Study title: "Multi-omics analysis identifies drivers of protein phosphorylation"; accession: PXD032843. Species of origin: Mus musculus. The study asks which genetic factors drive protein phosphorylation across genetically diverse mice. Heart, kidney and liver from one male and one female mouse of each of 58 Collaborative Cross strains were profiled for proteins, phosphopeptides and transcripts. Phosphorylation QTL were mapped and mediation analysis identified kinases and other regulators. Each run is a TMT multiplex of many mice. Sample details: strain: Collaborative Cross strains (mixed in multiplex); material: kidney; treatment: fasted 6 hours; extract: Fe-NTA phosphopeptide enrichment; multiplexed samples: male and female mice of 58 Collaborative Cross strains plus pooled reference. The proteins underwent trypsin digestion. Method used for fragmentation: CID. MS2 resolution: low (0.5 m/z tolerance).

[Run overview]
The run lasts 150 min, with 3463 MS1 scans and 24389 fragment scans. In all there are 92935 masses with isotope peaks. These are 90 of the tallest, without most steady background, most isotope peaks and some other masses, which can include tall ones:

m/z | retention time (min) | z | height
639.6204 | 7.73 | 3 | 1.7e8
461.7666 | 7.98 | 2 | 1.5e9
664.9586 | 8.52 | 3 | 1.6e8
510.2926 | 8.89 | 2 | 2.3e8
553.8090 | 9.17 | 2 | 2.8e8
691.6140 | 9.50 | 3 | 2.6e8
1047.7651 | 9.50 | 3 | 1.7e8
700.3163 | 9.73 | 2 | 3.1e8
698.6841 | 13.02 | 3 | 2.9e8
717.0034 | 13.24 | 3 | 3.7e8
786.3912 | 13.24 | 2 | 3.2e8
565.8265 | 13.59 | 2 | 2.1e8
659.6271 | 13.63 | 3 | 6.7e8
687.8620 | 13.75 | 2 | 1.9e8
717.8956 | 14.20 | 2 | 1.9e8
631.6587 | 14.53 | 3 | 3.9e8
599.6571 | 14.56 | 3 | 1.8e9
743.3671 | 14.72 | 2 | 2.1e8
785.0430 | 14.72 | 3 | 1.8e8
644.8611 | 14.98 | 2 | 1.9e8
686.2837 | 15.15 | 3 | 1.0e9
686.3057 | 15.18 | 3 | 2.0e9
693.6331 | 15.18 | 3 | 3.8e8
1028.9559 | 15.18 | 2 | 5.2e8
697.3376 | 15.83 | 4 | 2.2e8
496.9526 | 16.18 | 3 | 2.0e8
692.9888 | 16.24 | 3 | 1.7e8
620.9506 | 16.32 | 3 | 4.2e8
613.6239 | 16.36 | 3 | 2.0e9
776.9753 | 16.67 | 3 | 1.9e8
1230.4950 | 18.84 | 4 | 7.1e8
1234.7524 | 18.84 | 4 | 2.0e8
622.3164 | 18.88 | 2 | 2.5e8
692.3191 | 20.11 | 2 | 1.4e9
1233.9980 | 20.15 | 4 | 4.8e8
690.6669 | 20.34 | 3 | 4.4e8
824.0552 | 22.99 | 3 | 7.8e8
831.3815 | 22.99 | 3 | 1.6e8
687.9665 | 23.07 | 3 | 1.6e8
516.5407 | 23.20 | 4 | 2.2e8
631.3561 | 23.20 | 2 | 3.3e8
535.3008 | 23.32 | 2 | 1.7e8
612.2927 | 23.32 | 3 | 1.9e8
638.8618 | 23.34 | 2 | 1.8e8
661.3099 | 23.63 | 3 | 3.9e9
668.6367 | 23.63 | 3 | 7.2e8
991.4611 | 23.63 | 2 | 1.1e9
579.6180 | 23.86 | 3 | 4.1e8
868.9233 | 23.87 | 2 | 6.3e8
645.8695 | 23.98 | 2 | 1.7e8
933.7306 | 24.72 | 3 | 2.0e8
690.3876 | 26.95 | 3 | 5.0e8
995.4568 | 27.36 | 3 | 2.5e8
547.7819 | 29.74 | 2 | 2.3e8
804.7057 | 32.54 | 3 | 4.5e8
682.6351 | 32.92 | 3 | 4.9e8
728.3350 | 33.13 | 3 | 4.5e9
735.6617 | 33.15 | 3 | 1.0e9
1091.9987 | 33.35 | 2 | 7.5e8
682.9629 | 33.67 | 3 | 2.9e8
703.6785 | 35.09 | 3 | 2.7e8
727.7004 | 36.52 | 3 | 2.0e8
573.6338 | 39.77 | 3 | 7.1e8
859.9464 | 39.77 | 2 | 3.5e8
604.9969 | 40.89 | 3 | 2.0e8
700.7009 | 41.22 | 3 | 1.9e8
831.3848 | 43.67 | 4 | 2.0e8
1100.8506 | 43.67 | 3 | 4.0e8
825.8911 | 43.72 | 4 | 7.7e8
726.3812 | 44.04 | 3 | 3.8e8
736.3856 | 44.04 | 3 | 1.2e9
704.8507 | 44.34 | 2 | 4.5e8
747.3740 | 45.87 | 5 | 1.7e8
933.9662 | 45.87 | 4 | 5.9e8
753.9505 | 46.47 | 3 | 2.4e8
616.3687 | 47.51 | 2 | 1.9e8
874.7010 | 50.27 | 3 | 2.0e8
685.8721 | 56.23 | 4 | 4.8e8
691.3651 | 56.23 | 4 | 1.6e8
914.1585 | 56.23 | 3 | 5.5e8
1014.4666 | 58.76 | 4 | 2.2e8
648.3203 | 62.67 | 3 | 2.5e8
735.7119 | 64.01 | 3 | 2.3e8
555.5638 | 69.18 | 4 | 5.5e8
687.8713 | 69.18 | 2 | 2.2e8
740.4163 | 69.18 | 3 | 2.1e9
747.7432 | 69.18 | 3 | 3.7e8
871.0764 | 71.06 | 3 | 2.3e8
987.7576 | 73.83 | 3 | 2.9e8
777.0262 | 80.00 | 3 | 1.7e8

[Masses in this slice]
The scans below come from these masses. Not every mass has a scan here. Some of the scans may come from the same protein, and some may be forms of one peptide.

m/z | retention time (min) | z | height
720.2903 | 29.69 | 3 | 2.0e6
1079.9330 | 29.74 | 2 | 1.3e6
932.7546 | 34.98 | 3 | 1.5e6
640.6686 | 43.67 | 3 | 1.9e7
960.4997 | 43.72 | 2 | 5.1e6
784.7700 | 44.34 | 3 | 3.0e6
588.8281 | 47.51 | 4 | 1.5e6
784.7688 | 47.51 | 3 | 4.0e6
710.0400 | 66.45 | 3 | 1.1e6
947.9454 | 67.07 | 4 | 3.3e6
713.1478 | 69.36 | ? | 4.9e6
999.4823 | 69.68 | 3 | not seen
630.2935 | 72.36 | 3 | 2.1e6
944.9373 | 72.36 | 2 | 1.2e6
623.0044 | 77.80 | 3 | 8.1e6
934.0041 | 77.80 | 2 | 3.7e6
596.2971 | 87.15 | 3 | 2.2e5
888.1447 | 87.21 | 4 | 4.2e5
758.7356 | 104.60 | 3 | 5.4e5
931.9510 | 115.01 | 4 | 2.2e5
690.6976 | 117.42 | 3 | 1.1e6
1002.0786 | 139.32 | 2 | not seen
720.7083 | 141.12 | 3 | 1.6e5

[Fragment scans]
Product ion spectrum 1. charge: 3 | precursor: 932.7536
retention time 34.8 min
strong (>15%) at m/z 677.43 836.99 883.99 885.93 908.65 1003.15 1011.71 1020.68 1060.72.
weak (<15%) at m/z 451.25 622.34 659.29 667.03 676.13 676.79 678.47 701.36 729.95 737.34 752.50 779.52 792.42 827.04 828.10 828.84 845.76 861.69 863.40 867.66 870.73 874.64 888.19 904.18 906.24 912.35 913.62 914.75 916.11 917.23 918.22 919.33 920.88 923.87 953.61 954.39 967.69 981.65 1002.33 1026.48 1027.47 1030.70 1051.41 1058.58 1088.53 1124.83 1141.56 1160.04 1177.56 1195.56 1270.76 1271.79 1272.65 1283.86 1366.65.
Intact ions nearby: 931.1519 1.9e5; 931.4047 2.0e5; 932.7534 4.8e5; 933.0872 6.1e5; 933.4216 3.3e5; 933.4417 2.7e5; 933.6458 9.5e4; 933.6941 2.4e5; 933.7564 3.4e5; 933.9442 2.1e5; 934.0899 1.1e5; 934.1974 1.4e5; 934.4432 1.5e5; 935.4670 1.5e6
Peak identities: 451.25 = y1+ +K(tmtpro) | 677.43 = y3+ +PE | 792.42 = y4+ +D | 863.40 = y5+ +A | 1026.48 = y6+ +Y | 1141.56 = y7+ +D | 1030.70 = y15++ | 622.34 = b3+ +(tmtpro)-MAD | 737.34 = b4+ +D | 1058.58 = b7+ +AYS | 1195.56 = b8+ +H | 667.03 = b9++ +H | 885.93 = b13++ | 1003.15 = b15++ +YA | 1060.72 = b16++ +D | 659.29 = y3-H2O+ | 1366.65 = y10-H3PO4+ | 752.50 = y11-H3PO4++ | 981.65 = y15-H3PO4++ | 1177.56 = b8-H2O+ | 701.36 = b10-H3PO4++ | 729.95 = b11-H3PO4++ | 779.52 = b12-H3PO4++ | 836.99 = b13-H3PO4++ | 918.22 = b14-H3PO4++ | 1011.71 = b16-H3PO4++ | 1051.41 = b16-H2O++ | 678.47 = y3+ iso1
Possible peptides:
- (tmtpro)-MADDAYSHHS(ph)GVDYADPEK(tmtpro) (confidence 99%)
Source protein: Caveolin-2 (Cav2, Q9WVC3)

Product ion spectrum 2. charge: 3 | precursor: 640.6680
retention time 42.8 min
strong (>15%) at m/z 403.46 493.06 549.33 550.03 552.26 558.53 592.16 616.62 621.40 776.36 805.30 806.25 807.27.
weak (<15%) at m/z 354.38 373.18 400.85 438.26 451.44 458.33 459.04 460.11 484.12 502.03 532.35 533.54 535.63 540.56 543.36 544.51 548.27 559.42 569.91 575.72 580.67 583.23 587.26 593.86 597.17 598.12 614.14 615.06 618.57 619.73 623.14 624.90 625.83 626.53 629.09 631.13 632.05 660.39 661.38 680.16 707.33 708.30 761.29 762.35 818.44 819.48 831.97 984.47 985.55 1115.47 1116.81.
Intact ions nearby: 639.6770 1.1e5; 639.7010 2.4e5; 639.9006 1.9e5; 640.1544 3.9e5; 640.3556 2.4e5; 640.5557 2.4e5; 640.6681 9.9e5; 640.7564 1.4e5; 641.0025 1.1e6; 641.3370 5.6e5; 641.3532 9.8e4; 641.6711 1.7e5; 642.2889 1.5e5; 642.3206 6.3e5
Peak identities: 373.18 = y3+ +PTR | 708.30 = y6+ +PGT(ph) | 805.30 = y7+ +P | 403.46 = y7++ | 552.26 = y10++ +PSL | 580.67 = y11++ +G | 660.39 = b4+ | 761.29 = b5+ +T | 818.44 = b6+ +G | 558.53 = b9++ +PSL | 707.33 = y7-H3PO4+ | 984.47 = b8-H2O+ | 493.06 = b8-H2O++ | 549.33 = b9-H2O++ | 661.38 = b4+ iso1 | 762.35 = b5+ iso1 | 806.25 = y7+ iso1 | 819.48 = b6+ iso1
Possible peptides:
- (tmtpro)-GQGLTGPSLPPGT(ph)PTR (confidence 85%)
Source protein: Peroxisomal bifunctional enzyme (Ehhadh, Q9DBM2)

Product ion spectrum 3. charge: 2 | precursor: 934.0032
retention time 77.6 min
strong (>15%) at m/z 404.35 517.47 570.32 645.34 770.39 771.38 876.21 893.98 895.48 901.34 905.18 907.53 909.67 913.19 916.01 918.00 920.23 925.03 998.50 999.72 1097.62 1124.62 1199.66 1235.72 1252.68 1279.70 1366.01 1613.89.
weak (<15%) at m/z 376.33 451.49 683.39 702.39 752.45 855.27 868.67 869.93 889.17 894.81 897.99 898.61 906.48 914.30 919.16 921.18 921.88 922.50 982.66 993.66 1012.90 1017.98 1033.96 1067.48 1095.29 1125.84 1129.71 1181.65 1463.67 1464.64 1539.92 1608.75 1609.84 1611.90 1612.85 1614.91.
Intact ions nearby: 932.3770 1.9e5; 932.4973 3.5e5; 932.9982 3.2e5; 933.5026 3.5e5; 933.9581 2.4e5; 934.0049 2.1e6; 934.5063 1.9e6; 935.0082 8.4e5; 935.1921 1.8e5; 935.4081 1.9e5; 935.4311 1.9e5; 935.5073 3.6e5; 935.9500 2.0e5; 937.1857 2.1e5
Peak identities: 570.32 = y5+ | 683.39 = y6+ +L | 770.39 = y7+ +S | 998.50 = y9+ +LD | 1463.67 = y13+ | 404.35 = b1+ +(tmtpro)-V | 517.47 = b2+ +I | 645.34 = b3+ +Q | 702.39 = b4+ +G | 982.66 = b6+ +S(ph)L | 1097.62 = b7+ +D | 752.45 = y7-H2O+ | 868.67 = y8-NH3+ | 1067.48 = y10-H3PO4+ | 1124.62 = y11-H3PO4+ | 1252.68 = y12-H3PO4+ | 1366.01 = y13-H3PO4+ | 999.72 = b7-H3PO4+ | 1199.66 = b9-H3PO4+ | 1279.70 = b9-H2O+ | 376.33 = a1+ | 925.03 = prec-H2O++ | 771.38 = y7+ iso1 | 1464.64 = y13+ iso1
Possible peptides:
- (tmtpro)-VIQGS(ph)LDSLPQAVR (confidence 99%)
Source protein: Phosphoenolpyruvate carboxykinase, cytosolic [GTP] (Pck1, Q9Z2V4)

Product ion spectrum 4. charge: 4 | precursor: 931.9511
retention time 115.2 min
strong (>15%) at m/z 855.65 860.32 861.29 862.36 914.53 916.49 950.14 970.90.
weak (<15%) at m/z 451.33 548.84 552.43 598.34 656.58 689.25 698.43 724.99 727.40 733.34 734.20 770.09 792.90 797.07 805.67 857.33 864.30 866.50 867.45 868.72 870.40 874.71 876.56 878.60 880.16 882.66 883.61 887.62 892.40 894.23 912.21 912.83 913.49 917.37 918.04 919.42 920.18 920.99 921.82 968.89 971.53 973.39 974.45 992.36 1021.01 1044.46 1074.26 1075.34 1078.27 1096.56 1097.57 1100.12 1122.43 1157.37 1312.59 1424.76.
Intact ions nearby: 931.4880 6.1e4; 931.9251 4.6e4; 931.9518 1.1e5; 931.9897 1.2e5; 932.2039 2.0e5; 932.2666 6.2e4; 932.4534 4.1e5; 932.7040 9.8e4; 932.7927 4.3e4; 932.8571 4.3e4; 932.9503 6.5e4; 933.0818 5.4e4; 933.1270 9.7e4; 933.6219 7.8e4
Peak identities: 860.32 = y7+ | 973.39 = y8+ +I | 1074.26 = y9+ +T | 1078.27 = y19++ | 1157.37 = y21++ +AS | 883.61 = b5+ | 1096.56 = b7+ +NV | 866.50 = b5-NH3+ | 919.42 = b15-H2O++ | 861.29 = y7+ iso1
Possible peptides:
- (tmtpro)-INSS(ph)PNVNTTASGVEDLNIIQVTIPDDDNER (confidence 35%)
- (tmtpro)-INS(ph)SPNVNTTASGVEDLNIIQVTIPDDDNER (confidence 10%)
- (tmtpro)-INSSPNVNTTASGVEDLNIIQVT(ph)IPDDDNER (confidence 5%)
Source protein: General transcription factor II-I (Gtf2i, Q3UHU8), if the peptide is right

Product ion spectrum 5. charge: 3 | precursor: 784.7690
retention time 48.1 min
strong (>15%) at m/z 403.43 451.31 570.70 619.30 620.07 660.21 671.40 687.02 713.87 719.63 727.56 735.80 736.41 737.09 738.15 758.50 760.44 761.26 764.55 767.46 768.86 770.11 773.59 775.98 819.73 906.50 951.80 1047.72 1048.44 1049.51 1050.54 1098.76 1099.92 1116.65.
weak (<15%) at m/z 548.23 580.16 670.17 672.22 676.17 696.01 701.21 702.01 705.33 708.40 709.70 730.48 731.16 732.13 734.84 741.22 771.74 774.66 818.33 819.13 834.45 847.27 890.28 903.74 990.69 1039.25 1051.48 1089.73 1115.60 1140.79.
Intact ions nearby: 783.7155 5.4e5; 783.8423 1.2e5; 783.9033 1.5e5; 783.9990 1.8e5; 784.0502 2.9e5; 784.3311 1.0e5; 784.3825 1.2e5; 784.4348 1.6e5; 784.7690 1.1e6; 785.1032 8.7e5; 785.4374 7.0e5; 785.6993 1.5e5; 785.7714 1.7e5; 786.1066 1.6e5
Against scan 2, this peptide measures about 432.30 Da heavier. Recurring here: that scan's b4+, b5+ and b6+. Shifted by that mass, divided by the ion's charge: that scan's y7++ to 619.30 (y8++ here).
Peak identities: 451.31 = y1+ +K(tmtpro) | 708.40 = y3+ +TR | 403.43 = y4++ +P | 619.30 = y8++ | 719.63 = y10++ +SL | 903.74 = y14++ | 660.21 = b4+ | 761.26 = b5+ +T | 818.33 = b6+ +G | 1115.60 = b9+ +PSL | 570.70 = y7++ or y8-H3PO4++
Possible peptides:
- (tmtpro)-GQGLTGPSLPPGT(ph)PTRK(tmtpro) (confidence 95%)
Source protein: Peroxisomal bifunctional enzyme (Ehhadh, Q9DBM2)

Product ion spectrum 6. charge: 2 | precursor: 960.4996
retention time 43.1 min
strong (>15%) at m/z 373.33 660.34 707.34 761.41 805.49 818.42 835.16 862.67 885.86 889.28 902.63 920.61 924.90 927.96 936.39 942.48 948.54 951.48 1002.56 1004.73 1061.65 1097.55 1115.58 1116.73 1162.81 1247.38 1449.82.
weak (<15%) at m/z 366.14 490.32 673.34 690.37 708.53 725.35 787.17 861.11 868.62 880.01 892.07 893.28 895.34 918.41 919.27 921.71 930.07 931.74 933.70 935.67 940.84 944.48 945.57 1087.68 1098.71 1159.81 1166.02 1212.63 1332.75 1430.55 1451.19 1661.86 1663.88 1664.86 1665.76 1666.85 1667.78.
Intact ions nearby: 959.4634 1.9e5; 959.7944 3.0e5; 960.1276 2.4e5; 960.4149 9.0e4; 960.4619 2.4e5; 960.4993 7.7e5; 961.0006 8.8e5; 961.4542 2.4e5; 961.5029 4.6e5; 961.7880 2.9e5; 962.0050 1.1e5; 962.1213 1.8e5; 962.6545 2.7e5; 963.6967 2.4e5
The same neutral mass as scan 2, in a different charge state and at about the same time. The peaks in common include that scan's b4+, b5+, b6+, y3+ and y7+.
Peak identities: 373.33 = y3+ +PTR | 805.49 = y7+ | 918.41 = y8+ +L | 1430.55 = y14+ | 490.32 = b2+ +(tmtpro)-GQ | 660.34 = b4+ +GL | 761.41 = b5+ +T | 818.42 = b6+ +G | 1002.56 = b8+ +PS | 1115.58 = b9+ +L | 1212.63 = b10+ +P | 707.34 = y7-H3PO4+ | 1061.65 = y11-H3PO4+ | 1332.75 = y14-H3PO4+ | 1097.55 = b9-H2O+ | 1449.82 = b13-H3PO4+ | 951.48 = prec-H2O++ | 708.53 = y7-H3PO4+ iso1 | 1098.71 = b9-H2O+ iso1 | 1116.73 = b9+ iso1
Possible peptides:
- (tmtpro)-GQGLTGPSLPPGT(ph)PTR (confidence 98%)
Source protein: Peroxisomal bifunctional enzyme (Ehhadh, Q9DBM2)

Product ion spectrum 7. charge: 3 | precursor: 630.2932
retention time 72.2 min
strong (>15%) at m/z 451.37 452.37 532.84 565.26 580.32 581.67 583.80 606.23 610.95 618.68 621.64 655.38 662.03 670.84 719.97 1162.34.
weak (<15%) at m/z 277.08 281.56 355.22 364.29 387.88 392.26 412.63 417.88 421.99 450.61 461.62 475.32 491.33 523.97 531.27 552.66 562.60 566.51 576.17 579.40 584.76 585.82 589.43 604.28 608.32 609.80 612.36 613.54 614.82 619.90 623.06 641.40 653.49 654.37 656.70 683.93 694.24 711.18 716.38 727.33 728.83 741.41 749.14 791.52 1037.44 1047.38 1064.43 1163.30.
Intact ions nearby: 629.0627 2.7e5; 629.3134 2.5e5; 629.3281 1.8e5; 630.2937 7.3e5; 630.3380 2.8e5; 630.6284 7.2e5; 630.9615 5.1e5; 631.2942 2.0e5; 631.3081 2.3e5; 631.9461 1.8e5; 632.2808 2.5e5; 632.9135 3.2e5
Peak identities: 451.37 = y1+ +K(tmtpro) | 580.32 = y2+ +E | 727.33 = y3+ +F | 364.29 = y3++ | 421.99 = y4++ +D | 491.33 = b1+ +(tmtpro)-W | 1047.38 = b5+ | 1162.34 = b6+ +D | 581.67 = b6++ | 655.38 = b7++ +F | 719.97 = b8++ +E | 604.28 = b2-H2O+ | 475.32 = b5-H3PO4++ | 1064.43 = b6-H3PO4+ | 532.84 = b6-H3PO4++ | 606.23 = b7-H3PO4++ | 670.84 = b8-H3PO4++ | 452.37 = y1+ iso1 | 1163.30 = b6+ iso1
Possible peptides:
- (tmtpro)-WMS(ph)EEDFEK(tmtpro) (confidence 99%)
Source protein: Phosphoenolpyruvate carboxykinase, cytosolic [GTP] (Pck1, Q9Z2V4)

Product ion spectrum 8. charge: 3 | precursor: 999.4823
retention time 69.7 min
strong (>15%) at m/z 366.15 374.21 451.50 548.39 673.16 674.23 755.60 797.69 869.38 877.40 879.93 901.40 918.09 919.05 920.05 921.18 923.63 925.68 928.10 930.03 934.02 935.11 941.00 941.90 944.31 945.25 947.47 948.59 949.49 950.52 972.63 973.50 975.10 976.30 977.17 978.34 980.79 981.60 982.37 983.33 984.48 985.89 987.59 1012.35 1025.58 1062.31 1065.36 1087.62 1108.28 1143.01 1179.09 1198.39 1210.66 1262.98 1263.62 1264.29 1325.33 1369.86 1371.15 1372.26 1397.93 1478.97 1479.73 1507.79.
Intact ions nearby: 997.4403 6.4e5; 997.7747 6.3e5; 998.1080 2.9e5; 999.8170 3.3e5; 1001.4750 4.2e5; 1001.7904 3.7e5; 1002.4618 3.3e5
Peak identities: no assignments
Possible peptides: no confident match

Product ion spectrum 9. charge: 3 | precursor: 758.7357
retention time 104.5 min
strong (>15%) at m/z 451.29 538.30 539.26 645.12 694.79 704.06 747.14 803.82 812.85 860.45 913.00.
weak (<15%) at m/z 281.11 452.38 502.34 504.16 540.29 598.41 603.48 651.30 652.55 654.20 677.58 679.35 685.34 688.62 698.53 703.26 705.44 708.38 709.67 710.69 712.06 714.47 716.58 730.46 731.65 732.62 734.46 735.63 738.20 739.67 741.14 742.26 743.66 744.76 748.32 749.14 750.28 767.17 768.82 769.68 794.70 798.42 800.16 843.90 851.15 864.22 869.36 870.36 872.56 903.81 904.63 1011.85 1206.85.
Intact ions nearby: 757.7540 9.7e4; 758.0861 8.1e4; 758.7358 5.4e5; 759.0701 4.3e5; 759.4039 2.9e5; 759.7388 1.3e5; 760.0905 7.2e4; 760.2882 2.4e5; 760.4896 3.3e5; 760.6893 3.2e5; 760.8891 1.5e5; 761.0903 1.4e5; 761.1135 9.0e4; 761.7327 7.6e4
Peak identities: 451.29 = y1+ +K(tmtpro) | 538.30 = y2+ +S | 651.30 = y3+ +L | 738.20 = y4+ +S | 869.36 = y5+ +M | 860.45 = y13++ | 703.26 = b10++ | 768.82 = b11++ +M | 812.85 = b12++ +S | 903.81 = y14++ or b14-H2O++ | 452.38 = y1+ iso1 | 539.26 = y2+ iso1 | 870.36 = y5+ iso1
Possible peptides:
- (tmtpro)-YSS(ph)PTTIATVMSLSK(tmtpro) (confidence 65%)
- (tmtpro)-YS(ph)SPTTIATVMSLSK(tmtpro) (confidence 20%)
- (tmtpro)-Y(ph)SSPTTIATVMSLSK(tmtpro) (confidence 5%)
Source protein: Peroxisomal bifunctional enzyme (Ehhadh, Q9DBM2)

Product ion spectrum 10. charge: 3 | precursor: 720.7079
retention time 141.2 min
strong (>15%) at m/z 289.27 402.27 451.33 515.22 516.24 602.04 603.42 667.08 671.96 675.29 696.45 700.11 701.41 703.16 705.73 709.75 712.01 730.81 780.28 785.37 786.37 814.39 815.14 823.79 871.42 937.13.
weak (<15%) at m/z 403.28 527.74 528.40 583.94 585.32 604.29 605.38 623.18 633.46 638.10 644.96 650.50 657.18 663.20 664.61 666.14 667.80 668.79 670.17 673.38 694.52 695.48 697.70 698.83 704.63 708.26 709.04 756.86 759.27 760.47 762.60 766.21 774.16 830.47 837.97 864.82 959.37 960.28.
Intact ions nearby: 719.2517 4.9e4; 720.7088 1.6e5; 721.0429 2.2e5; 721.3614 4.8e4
Peak identities: 289.27 = y2+ +NR | 402.27 = y3+ +L | 515.22 = y4+ +I | 701.41 = y6+ +VS | 830.47 = y7+ +E | 644.96 = y11++ | 785.37 = b4+ | 666.14 = b9++ | 780.28 = b11++ +EV | 823.79 = b12++ +S | 585.32 = y5-NH3+ | 814.39 = b12-H2O++ | 730.81 = b10++ or b11-H3PO4++ | 403.28 = y3+ iso1
Possible peptides:
- (tmtpro)-SS(ph)LISSLEEEVSILNR (confidence 35%)
- (tmtpro)-SSLISS(ph)LEEEVSILNR (confidence 30%)
- (tmtpro)-SSLIS(ph)SLEEEVSILNR (confidence 25%)
- (tmtpro)-S(ph)SLISSLEEEVSILNR (confidence 10%)
Source protein: Nuclear mitotic apparatus protein 1 (Numa1, E9Q7G0)

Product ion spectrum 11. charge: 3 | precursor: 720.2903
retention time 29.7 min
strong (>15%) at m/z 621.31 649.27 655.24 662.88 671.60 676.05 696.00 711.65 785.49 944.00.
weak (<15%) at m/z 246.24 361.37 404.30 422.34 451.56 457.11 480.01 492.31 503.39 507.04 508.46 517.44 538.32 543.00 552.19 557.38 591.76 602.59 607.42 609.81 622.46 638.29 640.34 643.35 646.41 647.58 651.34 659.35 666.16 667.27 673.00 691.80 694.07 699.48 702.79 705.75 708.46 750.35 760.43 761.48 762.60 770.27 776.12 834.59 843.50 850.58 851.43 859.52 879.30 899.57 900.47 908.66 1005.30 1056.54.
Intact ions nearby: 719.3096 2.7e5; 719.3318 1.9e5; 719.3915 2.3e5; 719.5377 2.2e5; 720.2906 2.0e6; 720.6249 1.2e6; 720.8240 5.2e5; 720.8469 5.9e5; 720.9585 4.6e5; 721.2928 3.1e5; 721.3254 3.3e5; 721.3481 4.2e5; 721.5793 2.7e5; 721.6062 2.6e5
Peak identities: 246.24 = y2+ +AR | 361.37 = y3+ +D | 492.31 = y4+ +M | 621.31 = y5+ +E | 750.35 = y6+ +E | 879.30 = y7+ +E | 552.19 = y9++ +GS(ph) | 609.81 = y10++ +D | 404.30 = b1+ +(tmtpro)-V | 517.44 = b2+ +I | 646.41 = b3+ +E | 760.43 = b4+ +N | 1056.54 = b6+ +T(ph)D | 557.38 = b7++ +G | 834.59 = b11++ | 503.39 = y9-H3PO4++ | 651.34 = y11-H3PO4++ | 708.46 = y12-H3PO4++ | 843.50 = b5-H3PO4+ | 508.46 = b7-H3PO4++ | 591.76 = b8-H3PO4++ | 785.49 = b11-H3PO4++ | 908.66 = b13-H3PO4++ | 944.00 = b14-H3PO4++ | 622.46 = y5+ iso1 | 647.58 = b3+ iso1 | 761.48 = b4+ iso1
Possible peptides:
- (tmtpro)-VIENT(ph)DGS(ph)EEEMDAR (confidence 99%)
Source protein: Myosin-11 (Myh11, Q69ZX3)

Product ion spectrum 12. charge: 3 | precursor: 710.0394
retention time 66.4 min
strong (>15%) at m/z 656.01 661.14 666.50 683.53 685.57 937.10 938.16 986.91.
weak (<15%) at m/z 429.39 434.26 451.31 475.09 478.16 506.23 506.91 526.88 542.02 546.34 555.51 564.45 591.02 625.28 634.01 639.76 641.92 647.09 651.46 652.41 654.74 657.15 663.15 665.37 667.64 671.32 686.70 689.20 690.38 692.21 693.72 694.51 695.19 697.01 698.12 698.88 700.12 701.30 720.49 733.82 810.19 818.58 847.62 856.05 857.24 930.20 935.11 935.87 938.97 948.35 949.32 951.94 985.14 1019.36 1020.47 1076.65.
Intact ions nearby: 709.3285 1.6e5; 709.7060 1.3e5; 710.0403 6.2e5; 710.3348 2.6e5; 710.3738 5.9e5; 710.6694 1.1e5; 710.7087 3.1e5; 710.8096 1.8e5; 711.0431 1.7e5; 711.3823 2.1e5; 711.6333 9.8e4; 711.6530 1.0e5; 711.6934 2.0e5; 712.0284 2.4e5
Peak identities: 564.45 = y2+ +K(tmtpro)L | 818.58 = y4+ +SS(ph) | 526.88 = y6++ +PH | 555.51 = y7++ +G | 591.02 = y8++ +A | 434.26 = b1+ +(tmtpro)-E | 1076.65 = b7+ | 656.01 = b9++ +PH | 666.50 = b12+++ +SS(ph)K(tmtpro) | 429.39 = y5-H3PO4++ | 542.02 = y8-H3PO4++ | 641.92 = y10-H3PO4++ | 733.82 = b11-H3PO4++ | 720.49 = y4-H3PO4+ or a3+
Possible peptides:
- (tmtpro)-EWQSLAGPHSS(ph)K(tmtpro)L (confidence 50%)
- (tmtpro)-EWQSLAGPHS(ph)SK(tmtpro)L (confidence 50%)
Source protein: Peroxisomal bifunctional enzyme (Ehhadh, Q9DBM2)

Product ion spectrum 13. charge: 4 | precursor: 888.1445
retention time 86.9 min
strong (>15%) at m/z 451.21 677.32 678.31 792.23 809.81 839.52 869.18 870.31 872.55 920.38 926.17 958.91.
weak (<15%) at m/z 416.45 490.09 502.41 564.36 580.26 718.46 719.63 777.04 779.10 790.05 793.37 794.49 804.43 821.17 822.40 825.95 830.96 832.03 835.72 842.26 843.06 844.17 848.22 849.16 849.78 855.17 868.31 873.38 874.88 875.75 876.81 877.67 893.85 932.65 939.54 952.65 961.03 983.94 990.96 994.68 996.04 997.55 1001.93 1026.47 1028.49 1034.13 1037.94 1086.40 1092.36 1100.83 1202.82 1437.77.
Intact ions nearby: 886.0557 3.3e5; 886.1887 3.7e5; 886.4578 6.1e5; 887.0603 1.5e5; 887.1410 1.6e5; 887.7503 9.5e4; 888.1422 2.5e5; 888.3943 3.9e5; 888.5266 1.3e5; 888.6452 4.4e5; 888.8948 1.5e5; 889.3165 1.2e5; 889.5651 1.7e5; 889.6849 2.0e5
Relative to scan 1, this peptide measures about 753.31 Da heavier. The peaks in common include scan 1's y1+, y3+, y4+ and y6+.
Peak identities: 451.21 = y1+ +K(tmtpro) | 580.26 = y2+ +E | 677.32 = y3+ +P | 792.23 = y4+ +D | 1026.47 = y6+ +YA | 870.31 = y12++ | 718.46 = b4+ | 842.26 = b19+++ | 920.38 = b21+++ +YA | 990.96 = b23+++ +DP | 821.17 = y12-H3PO4++ | 926.17 = b14-H3PO4++ | 994.68 = b15-H3PO4++ | 678.31 = y3+ iso1 | 793.37 = y4+ iso1
Possible peptides:
- (tmtpro)-ADVQLFMADDAYS(ph)HHS(ph)GVDYADPEK(tmtpro) (confidence 55%)
- (tmtpro)-ADVQLFMADDAYS(ph)HHSGVDY(ph)ADPEK(tmtpro) (confidence 15%)
- (tmtpro)-ADVQLFMADDAY(ph)SHHS(ph)GVDYADPEK(tmtpro) (confidence 10%)
- (tmtpro)-ADVQLFMADDAY(ph)S(ph)HHSGVDYADPEK(tmtpro) (confidence 10%)
Source protein: Caveolin-2 (Cav2, Q9WVC3)

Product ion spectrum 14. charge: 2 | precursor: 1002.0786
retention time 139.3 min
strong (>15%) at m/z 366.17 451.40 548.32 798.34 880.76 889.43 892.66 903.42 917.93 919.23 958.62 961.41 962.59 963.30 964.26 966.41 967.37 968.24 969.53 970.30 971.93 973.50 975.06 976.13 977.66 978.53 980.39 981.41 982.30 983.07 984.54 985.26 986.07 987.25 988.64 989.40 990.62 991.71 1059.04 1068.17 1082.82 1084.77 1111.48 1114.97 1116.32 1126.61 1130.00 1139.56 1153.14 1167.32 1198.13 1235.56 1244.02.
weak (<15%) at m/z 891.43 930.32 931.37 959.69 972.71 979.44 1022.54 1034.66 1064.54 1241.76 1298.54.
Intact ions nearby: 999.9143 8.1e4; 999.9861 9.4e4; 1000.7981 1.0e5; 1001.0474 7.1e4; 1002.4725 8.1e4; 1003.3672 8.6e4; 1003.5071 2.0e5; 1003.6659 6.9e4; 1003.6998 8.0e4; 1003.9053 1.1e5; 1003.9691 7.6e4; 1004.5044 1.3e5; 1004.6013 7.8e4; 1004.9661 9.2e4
Peak identities: no assignments
Possible peptides: no confident match

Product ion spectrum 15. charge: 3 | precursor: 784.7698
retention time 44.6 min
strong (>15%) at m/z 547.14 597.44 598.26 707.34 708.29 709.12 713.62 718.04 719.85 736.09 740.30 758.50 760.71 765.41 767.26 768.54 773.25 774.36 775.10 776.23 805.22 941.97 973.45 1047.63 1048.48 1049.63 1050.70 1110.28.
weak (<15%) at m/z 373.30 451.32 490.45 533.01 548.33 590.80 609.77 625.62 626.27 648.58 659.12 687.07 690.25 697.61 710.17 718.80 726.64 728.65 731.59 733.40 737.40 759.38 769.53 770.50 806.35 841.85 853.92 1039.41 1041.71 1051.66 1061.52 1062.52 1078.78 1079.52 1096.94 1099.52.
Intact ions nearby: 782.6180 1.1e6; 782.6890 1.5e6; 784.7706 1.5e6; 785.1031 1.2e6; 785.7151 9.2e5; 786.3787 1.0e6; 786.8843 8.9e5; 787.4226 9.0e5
Peak identities: 373.30 = y3+ +PTR | 805.22 = y7+ | 737.40 = b1+ +(tmtpro)-K(tmtpro) | 490.45 = b4++ +GQG | 547.14 = b5++ +L | 597.44 = b6++ +T | 718.04 = b9++ +GPS | 1039.41 = b15++ | 690.25 = y6-H2O+ | 765.41 = b10-H2O++ | 941.97 = b14-H3PO4++ | 806.35 = y7+ iso1
Possible peptides:
- (tmtpro)-K(tmtpro)GQGLTGPSLPPGT(ph)PTR (confidence 95%)
Source protein: Peroxisomal bifunctional enzyme (Ehhadh, Q9DBM2)

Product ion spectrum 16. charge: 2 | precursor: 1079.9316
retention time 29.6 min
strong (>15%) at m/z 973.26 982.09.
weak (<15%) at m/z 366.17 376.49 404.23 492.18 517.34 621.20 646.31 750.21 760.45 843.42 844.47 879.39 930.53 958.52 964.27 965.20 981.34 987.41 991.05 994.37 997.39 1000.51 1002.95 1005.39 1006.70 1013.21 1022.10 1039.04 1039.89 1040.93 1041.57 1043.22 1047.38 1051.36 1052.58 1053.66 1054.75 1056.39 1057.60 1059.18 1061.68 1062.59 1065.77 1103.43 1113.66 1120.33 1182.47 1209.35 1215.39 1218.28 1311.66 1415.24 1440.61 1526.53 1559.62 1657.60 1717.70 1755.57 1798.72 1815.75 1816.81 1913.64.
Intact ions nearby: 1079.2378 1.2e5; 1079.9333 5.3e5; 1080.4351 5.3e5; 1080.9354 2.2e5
Same neutral mass as scan 11, in a different charge state and at about the same time. Recurring here: that scan's b2+, b3+, b4+, b6+, y4+, y5+, y6+ and y7+.
Peak identities: 492.18 = y4+ | 621.20 = y5+ +E | 750.21 = y6+ +E | 879.39 = y7+ +E | 1103.43 = y9+ +GS(ph) | 1218.28 = y10+ +D | 404.23 = b1+ +(tmtpro)-V | 517.34 = b2+ +I | 646.31 = b3+ +E | 760.45 = b4+ +N | 1056.39 = b6+ +T(ph)D | 1913.64 = b13+ | 1005.39 = y9-H3PO4+ | 1120.33 = y10-H3PO4+ | 1657.60 = y14-H3PO4+ | 843.42 = b5-H3PO4+ | 958.52 = b6-H3PO4+ | 1182.47 = b8-H3PO4+ | 1311.66 = b9-H3PO4+ | 1440.61 = b10-H3PO4+ | 1815.75 = b13-H3PO4+ | 844.47 = b5-H3PO4+ iso1 | 1816.81 = b13-H3PO4+ iso1
Possible peptides:
- (tmtpro)-VIENT(ph)DGS(ph)EEEMDAR (confidence 99%)
Source protein: Myosin-11 (Myh11, Q69ZX3)

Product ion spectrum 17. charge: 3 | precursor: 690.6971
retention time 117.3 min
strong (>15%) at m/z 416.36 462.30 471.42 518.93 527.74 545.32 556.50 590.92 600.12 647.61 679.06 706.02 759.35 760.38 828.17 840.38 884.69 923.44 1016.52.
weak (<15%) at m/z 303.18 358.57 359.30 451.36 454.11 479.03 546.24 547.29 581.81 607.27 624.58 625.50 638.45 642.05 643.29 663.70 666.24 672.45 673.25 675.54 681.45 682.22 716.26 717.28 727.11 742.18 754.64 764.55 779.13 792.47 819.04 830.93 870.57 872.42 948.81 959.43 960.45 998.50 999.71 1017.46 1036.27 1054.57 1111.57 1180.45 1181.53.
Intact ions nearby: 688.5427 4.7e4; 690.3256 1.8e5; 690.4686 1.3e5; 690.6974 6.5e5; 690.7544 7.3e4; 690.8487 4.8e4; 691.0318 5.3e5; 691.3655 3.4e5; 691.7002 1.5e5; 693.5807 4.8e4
Peak identities: 303.18 = y2+ +QR | 416.36 = y3+ +I | 545.32 = y4+ +E | 759.35 = y6+ +VD | 872.42 = y7+ +L | 959.43 = y8+ +S | 1016.52 = y9+ +G | 672.45 = y12++ +LTL | 840.38 = b5+ | 1054.57 = b7+ +TL | 1111.57 = b8+ +G | 556.50 = b8++ | 600.12 = b9++ +S | 706.02 = b11++ +LV | 828.17 = b13++ +DE | 884.69 = b14++ +I | 998.50 = y9-H2O+ | 923.44 = b6-H2O+ | 547.29 = b8-H2O++ | 590.92 = b9-H2O++ | 647.61 = b10-H2O++ | 779.13 = b13-H3PO4++ | 819.04 = b13-H2O++ | 546.24 = y4+ iso1 | 760.38 = y6+ iso1 | 960.45 = y8+ iso1 | 1017.46 = y9+ iso1
Possible peptides:
- (tmtpro)-S(ph)PTGLTLGSLVDEIQR (confidence 65%)
- (tmtpro)-SPT(ph)GLTLGSLVDEIQR (confidence 30%)
Source protein: Peroxisomal bifunctional enzyme (Ehhadh, Q9DBM2)

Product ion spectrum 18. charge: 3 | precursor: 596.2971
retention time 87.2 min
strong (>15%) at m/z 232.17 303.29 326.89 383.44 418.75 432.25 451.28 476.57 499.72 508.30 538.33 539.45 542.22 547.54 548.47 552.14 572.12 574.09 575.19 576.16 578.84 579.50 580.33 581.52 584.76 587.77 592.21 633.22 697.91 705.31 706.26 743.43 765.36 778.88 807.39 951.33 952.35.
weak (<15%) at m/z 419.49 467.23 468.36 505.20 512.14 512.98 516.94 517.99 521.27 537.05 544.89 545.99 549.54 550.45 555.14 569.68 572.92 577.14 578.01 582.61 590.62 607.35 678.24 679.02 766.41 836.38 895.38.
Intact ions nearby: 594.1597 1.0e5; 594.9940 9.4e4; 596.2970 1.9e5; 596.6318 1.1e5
Peak identities: 232.17 = y2+ +GR | 303.29 = y3+ +A | 432.25 = y4+ +E | 592.21 = y5+ +C(cam) | 705.31 = y6+ +L | 468.36 = b1+ +(tmtpro)-Y | 555.14 = b2+ +S | 765.36 = b4+ +PI | 383.44 = b4++ | 542.22 = b7++ +ADM | 678.24 = b9++ +LC(cam) | 778.88 = b11++ +EA | 476.57 = b6++ or y8++ | 836.38 = y7+ or b5+ | 951.33 = y8+ or b6+ | 706.26 = y6+ iso1 | 766.41 = b4+ iso1
Possible peptides:
- (tmtpro)-YSPIADMLC(cam)EAGR (confidence 99%)
Source protein: Peroxisomal bifunctional enzyme (Ehhadh, Q9DBM2)

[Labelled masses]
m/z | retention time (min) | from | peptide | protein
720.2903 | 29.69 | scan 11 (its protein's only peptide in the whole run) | (tmtpro)-VIENT(ph)DGS(ph)EEEMDAR | Myh11 (rests on one peptide)
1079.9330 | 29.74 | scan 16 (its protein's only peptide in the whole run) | (tmtpro)-VIENT(ph)DGS(ph)EEEMDAR | Myh11 (rests on one peptide)
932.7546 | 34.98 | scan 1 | (tmtpro)-MADDAYSHHS(ph)GVDYADPEK(tmtpro) | Cav2
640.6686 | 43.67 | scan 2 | (tmtpro)-GQGLTGPSLPPGT(ph)PTR | Ehhadh
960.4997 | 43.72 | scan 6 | (tmtpro)-GQGLTGPSLPPGT(ph)PTR | Ehhadh
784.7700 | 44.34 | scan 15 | (tmtpro)-K(tmtpro)GQGLTGPSLPPGT(ph)PTR | Ehhadh
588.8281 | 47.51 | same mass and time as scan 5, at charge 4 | (tmtpro)-GQGLTGPSLPPGT(ph)PTRK(tmtpro) | Ehhadh
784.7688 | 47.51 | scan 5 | (tmtpro)-GQGLTGPSLPPGT(ph)PTRK(tmtpro) | Ehhadh
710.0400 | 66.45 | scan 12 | (tmtpro)-EWQSLAGPHSS(ph)K(tmtpro)L (site uncertain) | Ehhadh
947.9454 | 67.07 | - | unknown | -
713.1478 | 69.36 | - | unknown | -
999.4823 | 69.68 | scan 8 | unknown | -
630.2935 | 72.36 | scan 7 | (tmtpro)-WMS(ph)EEDFEK(tmtpro) | Pck1
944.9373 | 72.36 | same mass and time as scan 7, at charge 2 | (tmtpro)-WMS(ph)EEDFEK(tmtpro) | Pck1
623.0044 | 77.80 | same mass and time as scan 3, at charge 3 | (tmtpro)-VIQGS(ph)LDSLPQAVR | Pck1
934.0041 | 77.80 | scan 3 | (tmtpro)-VIQGS(ph)LDSLPQAVR | Pck1
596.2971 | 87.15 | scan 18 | (tmtpro)-YSPIADMLC(cam)EAGR | Ehhadh
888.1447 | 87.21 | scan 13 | (tmtpro)-ADVQLFMADDAYS(ph)HHS(ph)GVDYADPEK(tmtpro) (site uncertain) | Cav2
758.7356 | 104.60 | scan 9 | (tmtpro)-YSS(ph)PTTIATVMSLSK(tmtpro) (site uncertain) | Ehhadh
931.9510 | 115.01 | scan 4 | (tmtpro)-INSS(ph)PNVNTTASGVEDLNIIQVTIPDDDNER (only a guess) | Gtf2i, if the peptide is right
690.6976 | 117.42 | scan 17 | (tmtpro)-S(ph)PTGLTLGSLVDEIQR (site uncertain) | Ehhadh
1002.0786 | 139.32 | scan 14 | unknown | -
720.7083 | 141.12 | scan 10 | (tmtpro)-SS(ph)LISSLEEEVSILNR (site uncertain) | Numa1

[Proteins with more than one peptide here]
- Scans 1 and 13: 2 peptides of Caveolin-2 (Cav2, Q9WVC3). These scans cover residues 8-32 of its 162 residues.
- Scans 2, 5, 6, 9, 12, 15, 17 and 18: 7 peptides of Peroxisomal bifunctional enzyme (Ehhadh, Q9DBM2). These scans cover residues 68-83, 445-459, 530-547, 553-565 and 706-718 of its 718 residues.
- Scans 3 and 7: 2 peptides of Phosphoenolpyruvate carboxykinase, cytosolic [GTP] (Pck1, Q9Z2V4). These scans cover residues 15-28 and 116-124 of its 622 residues.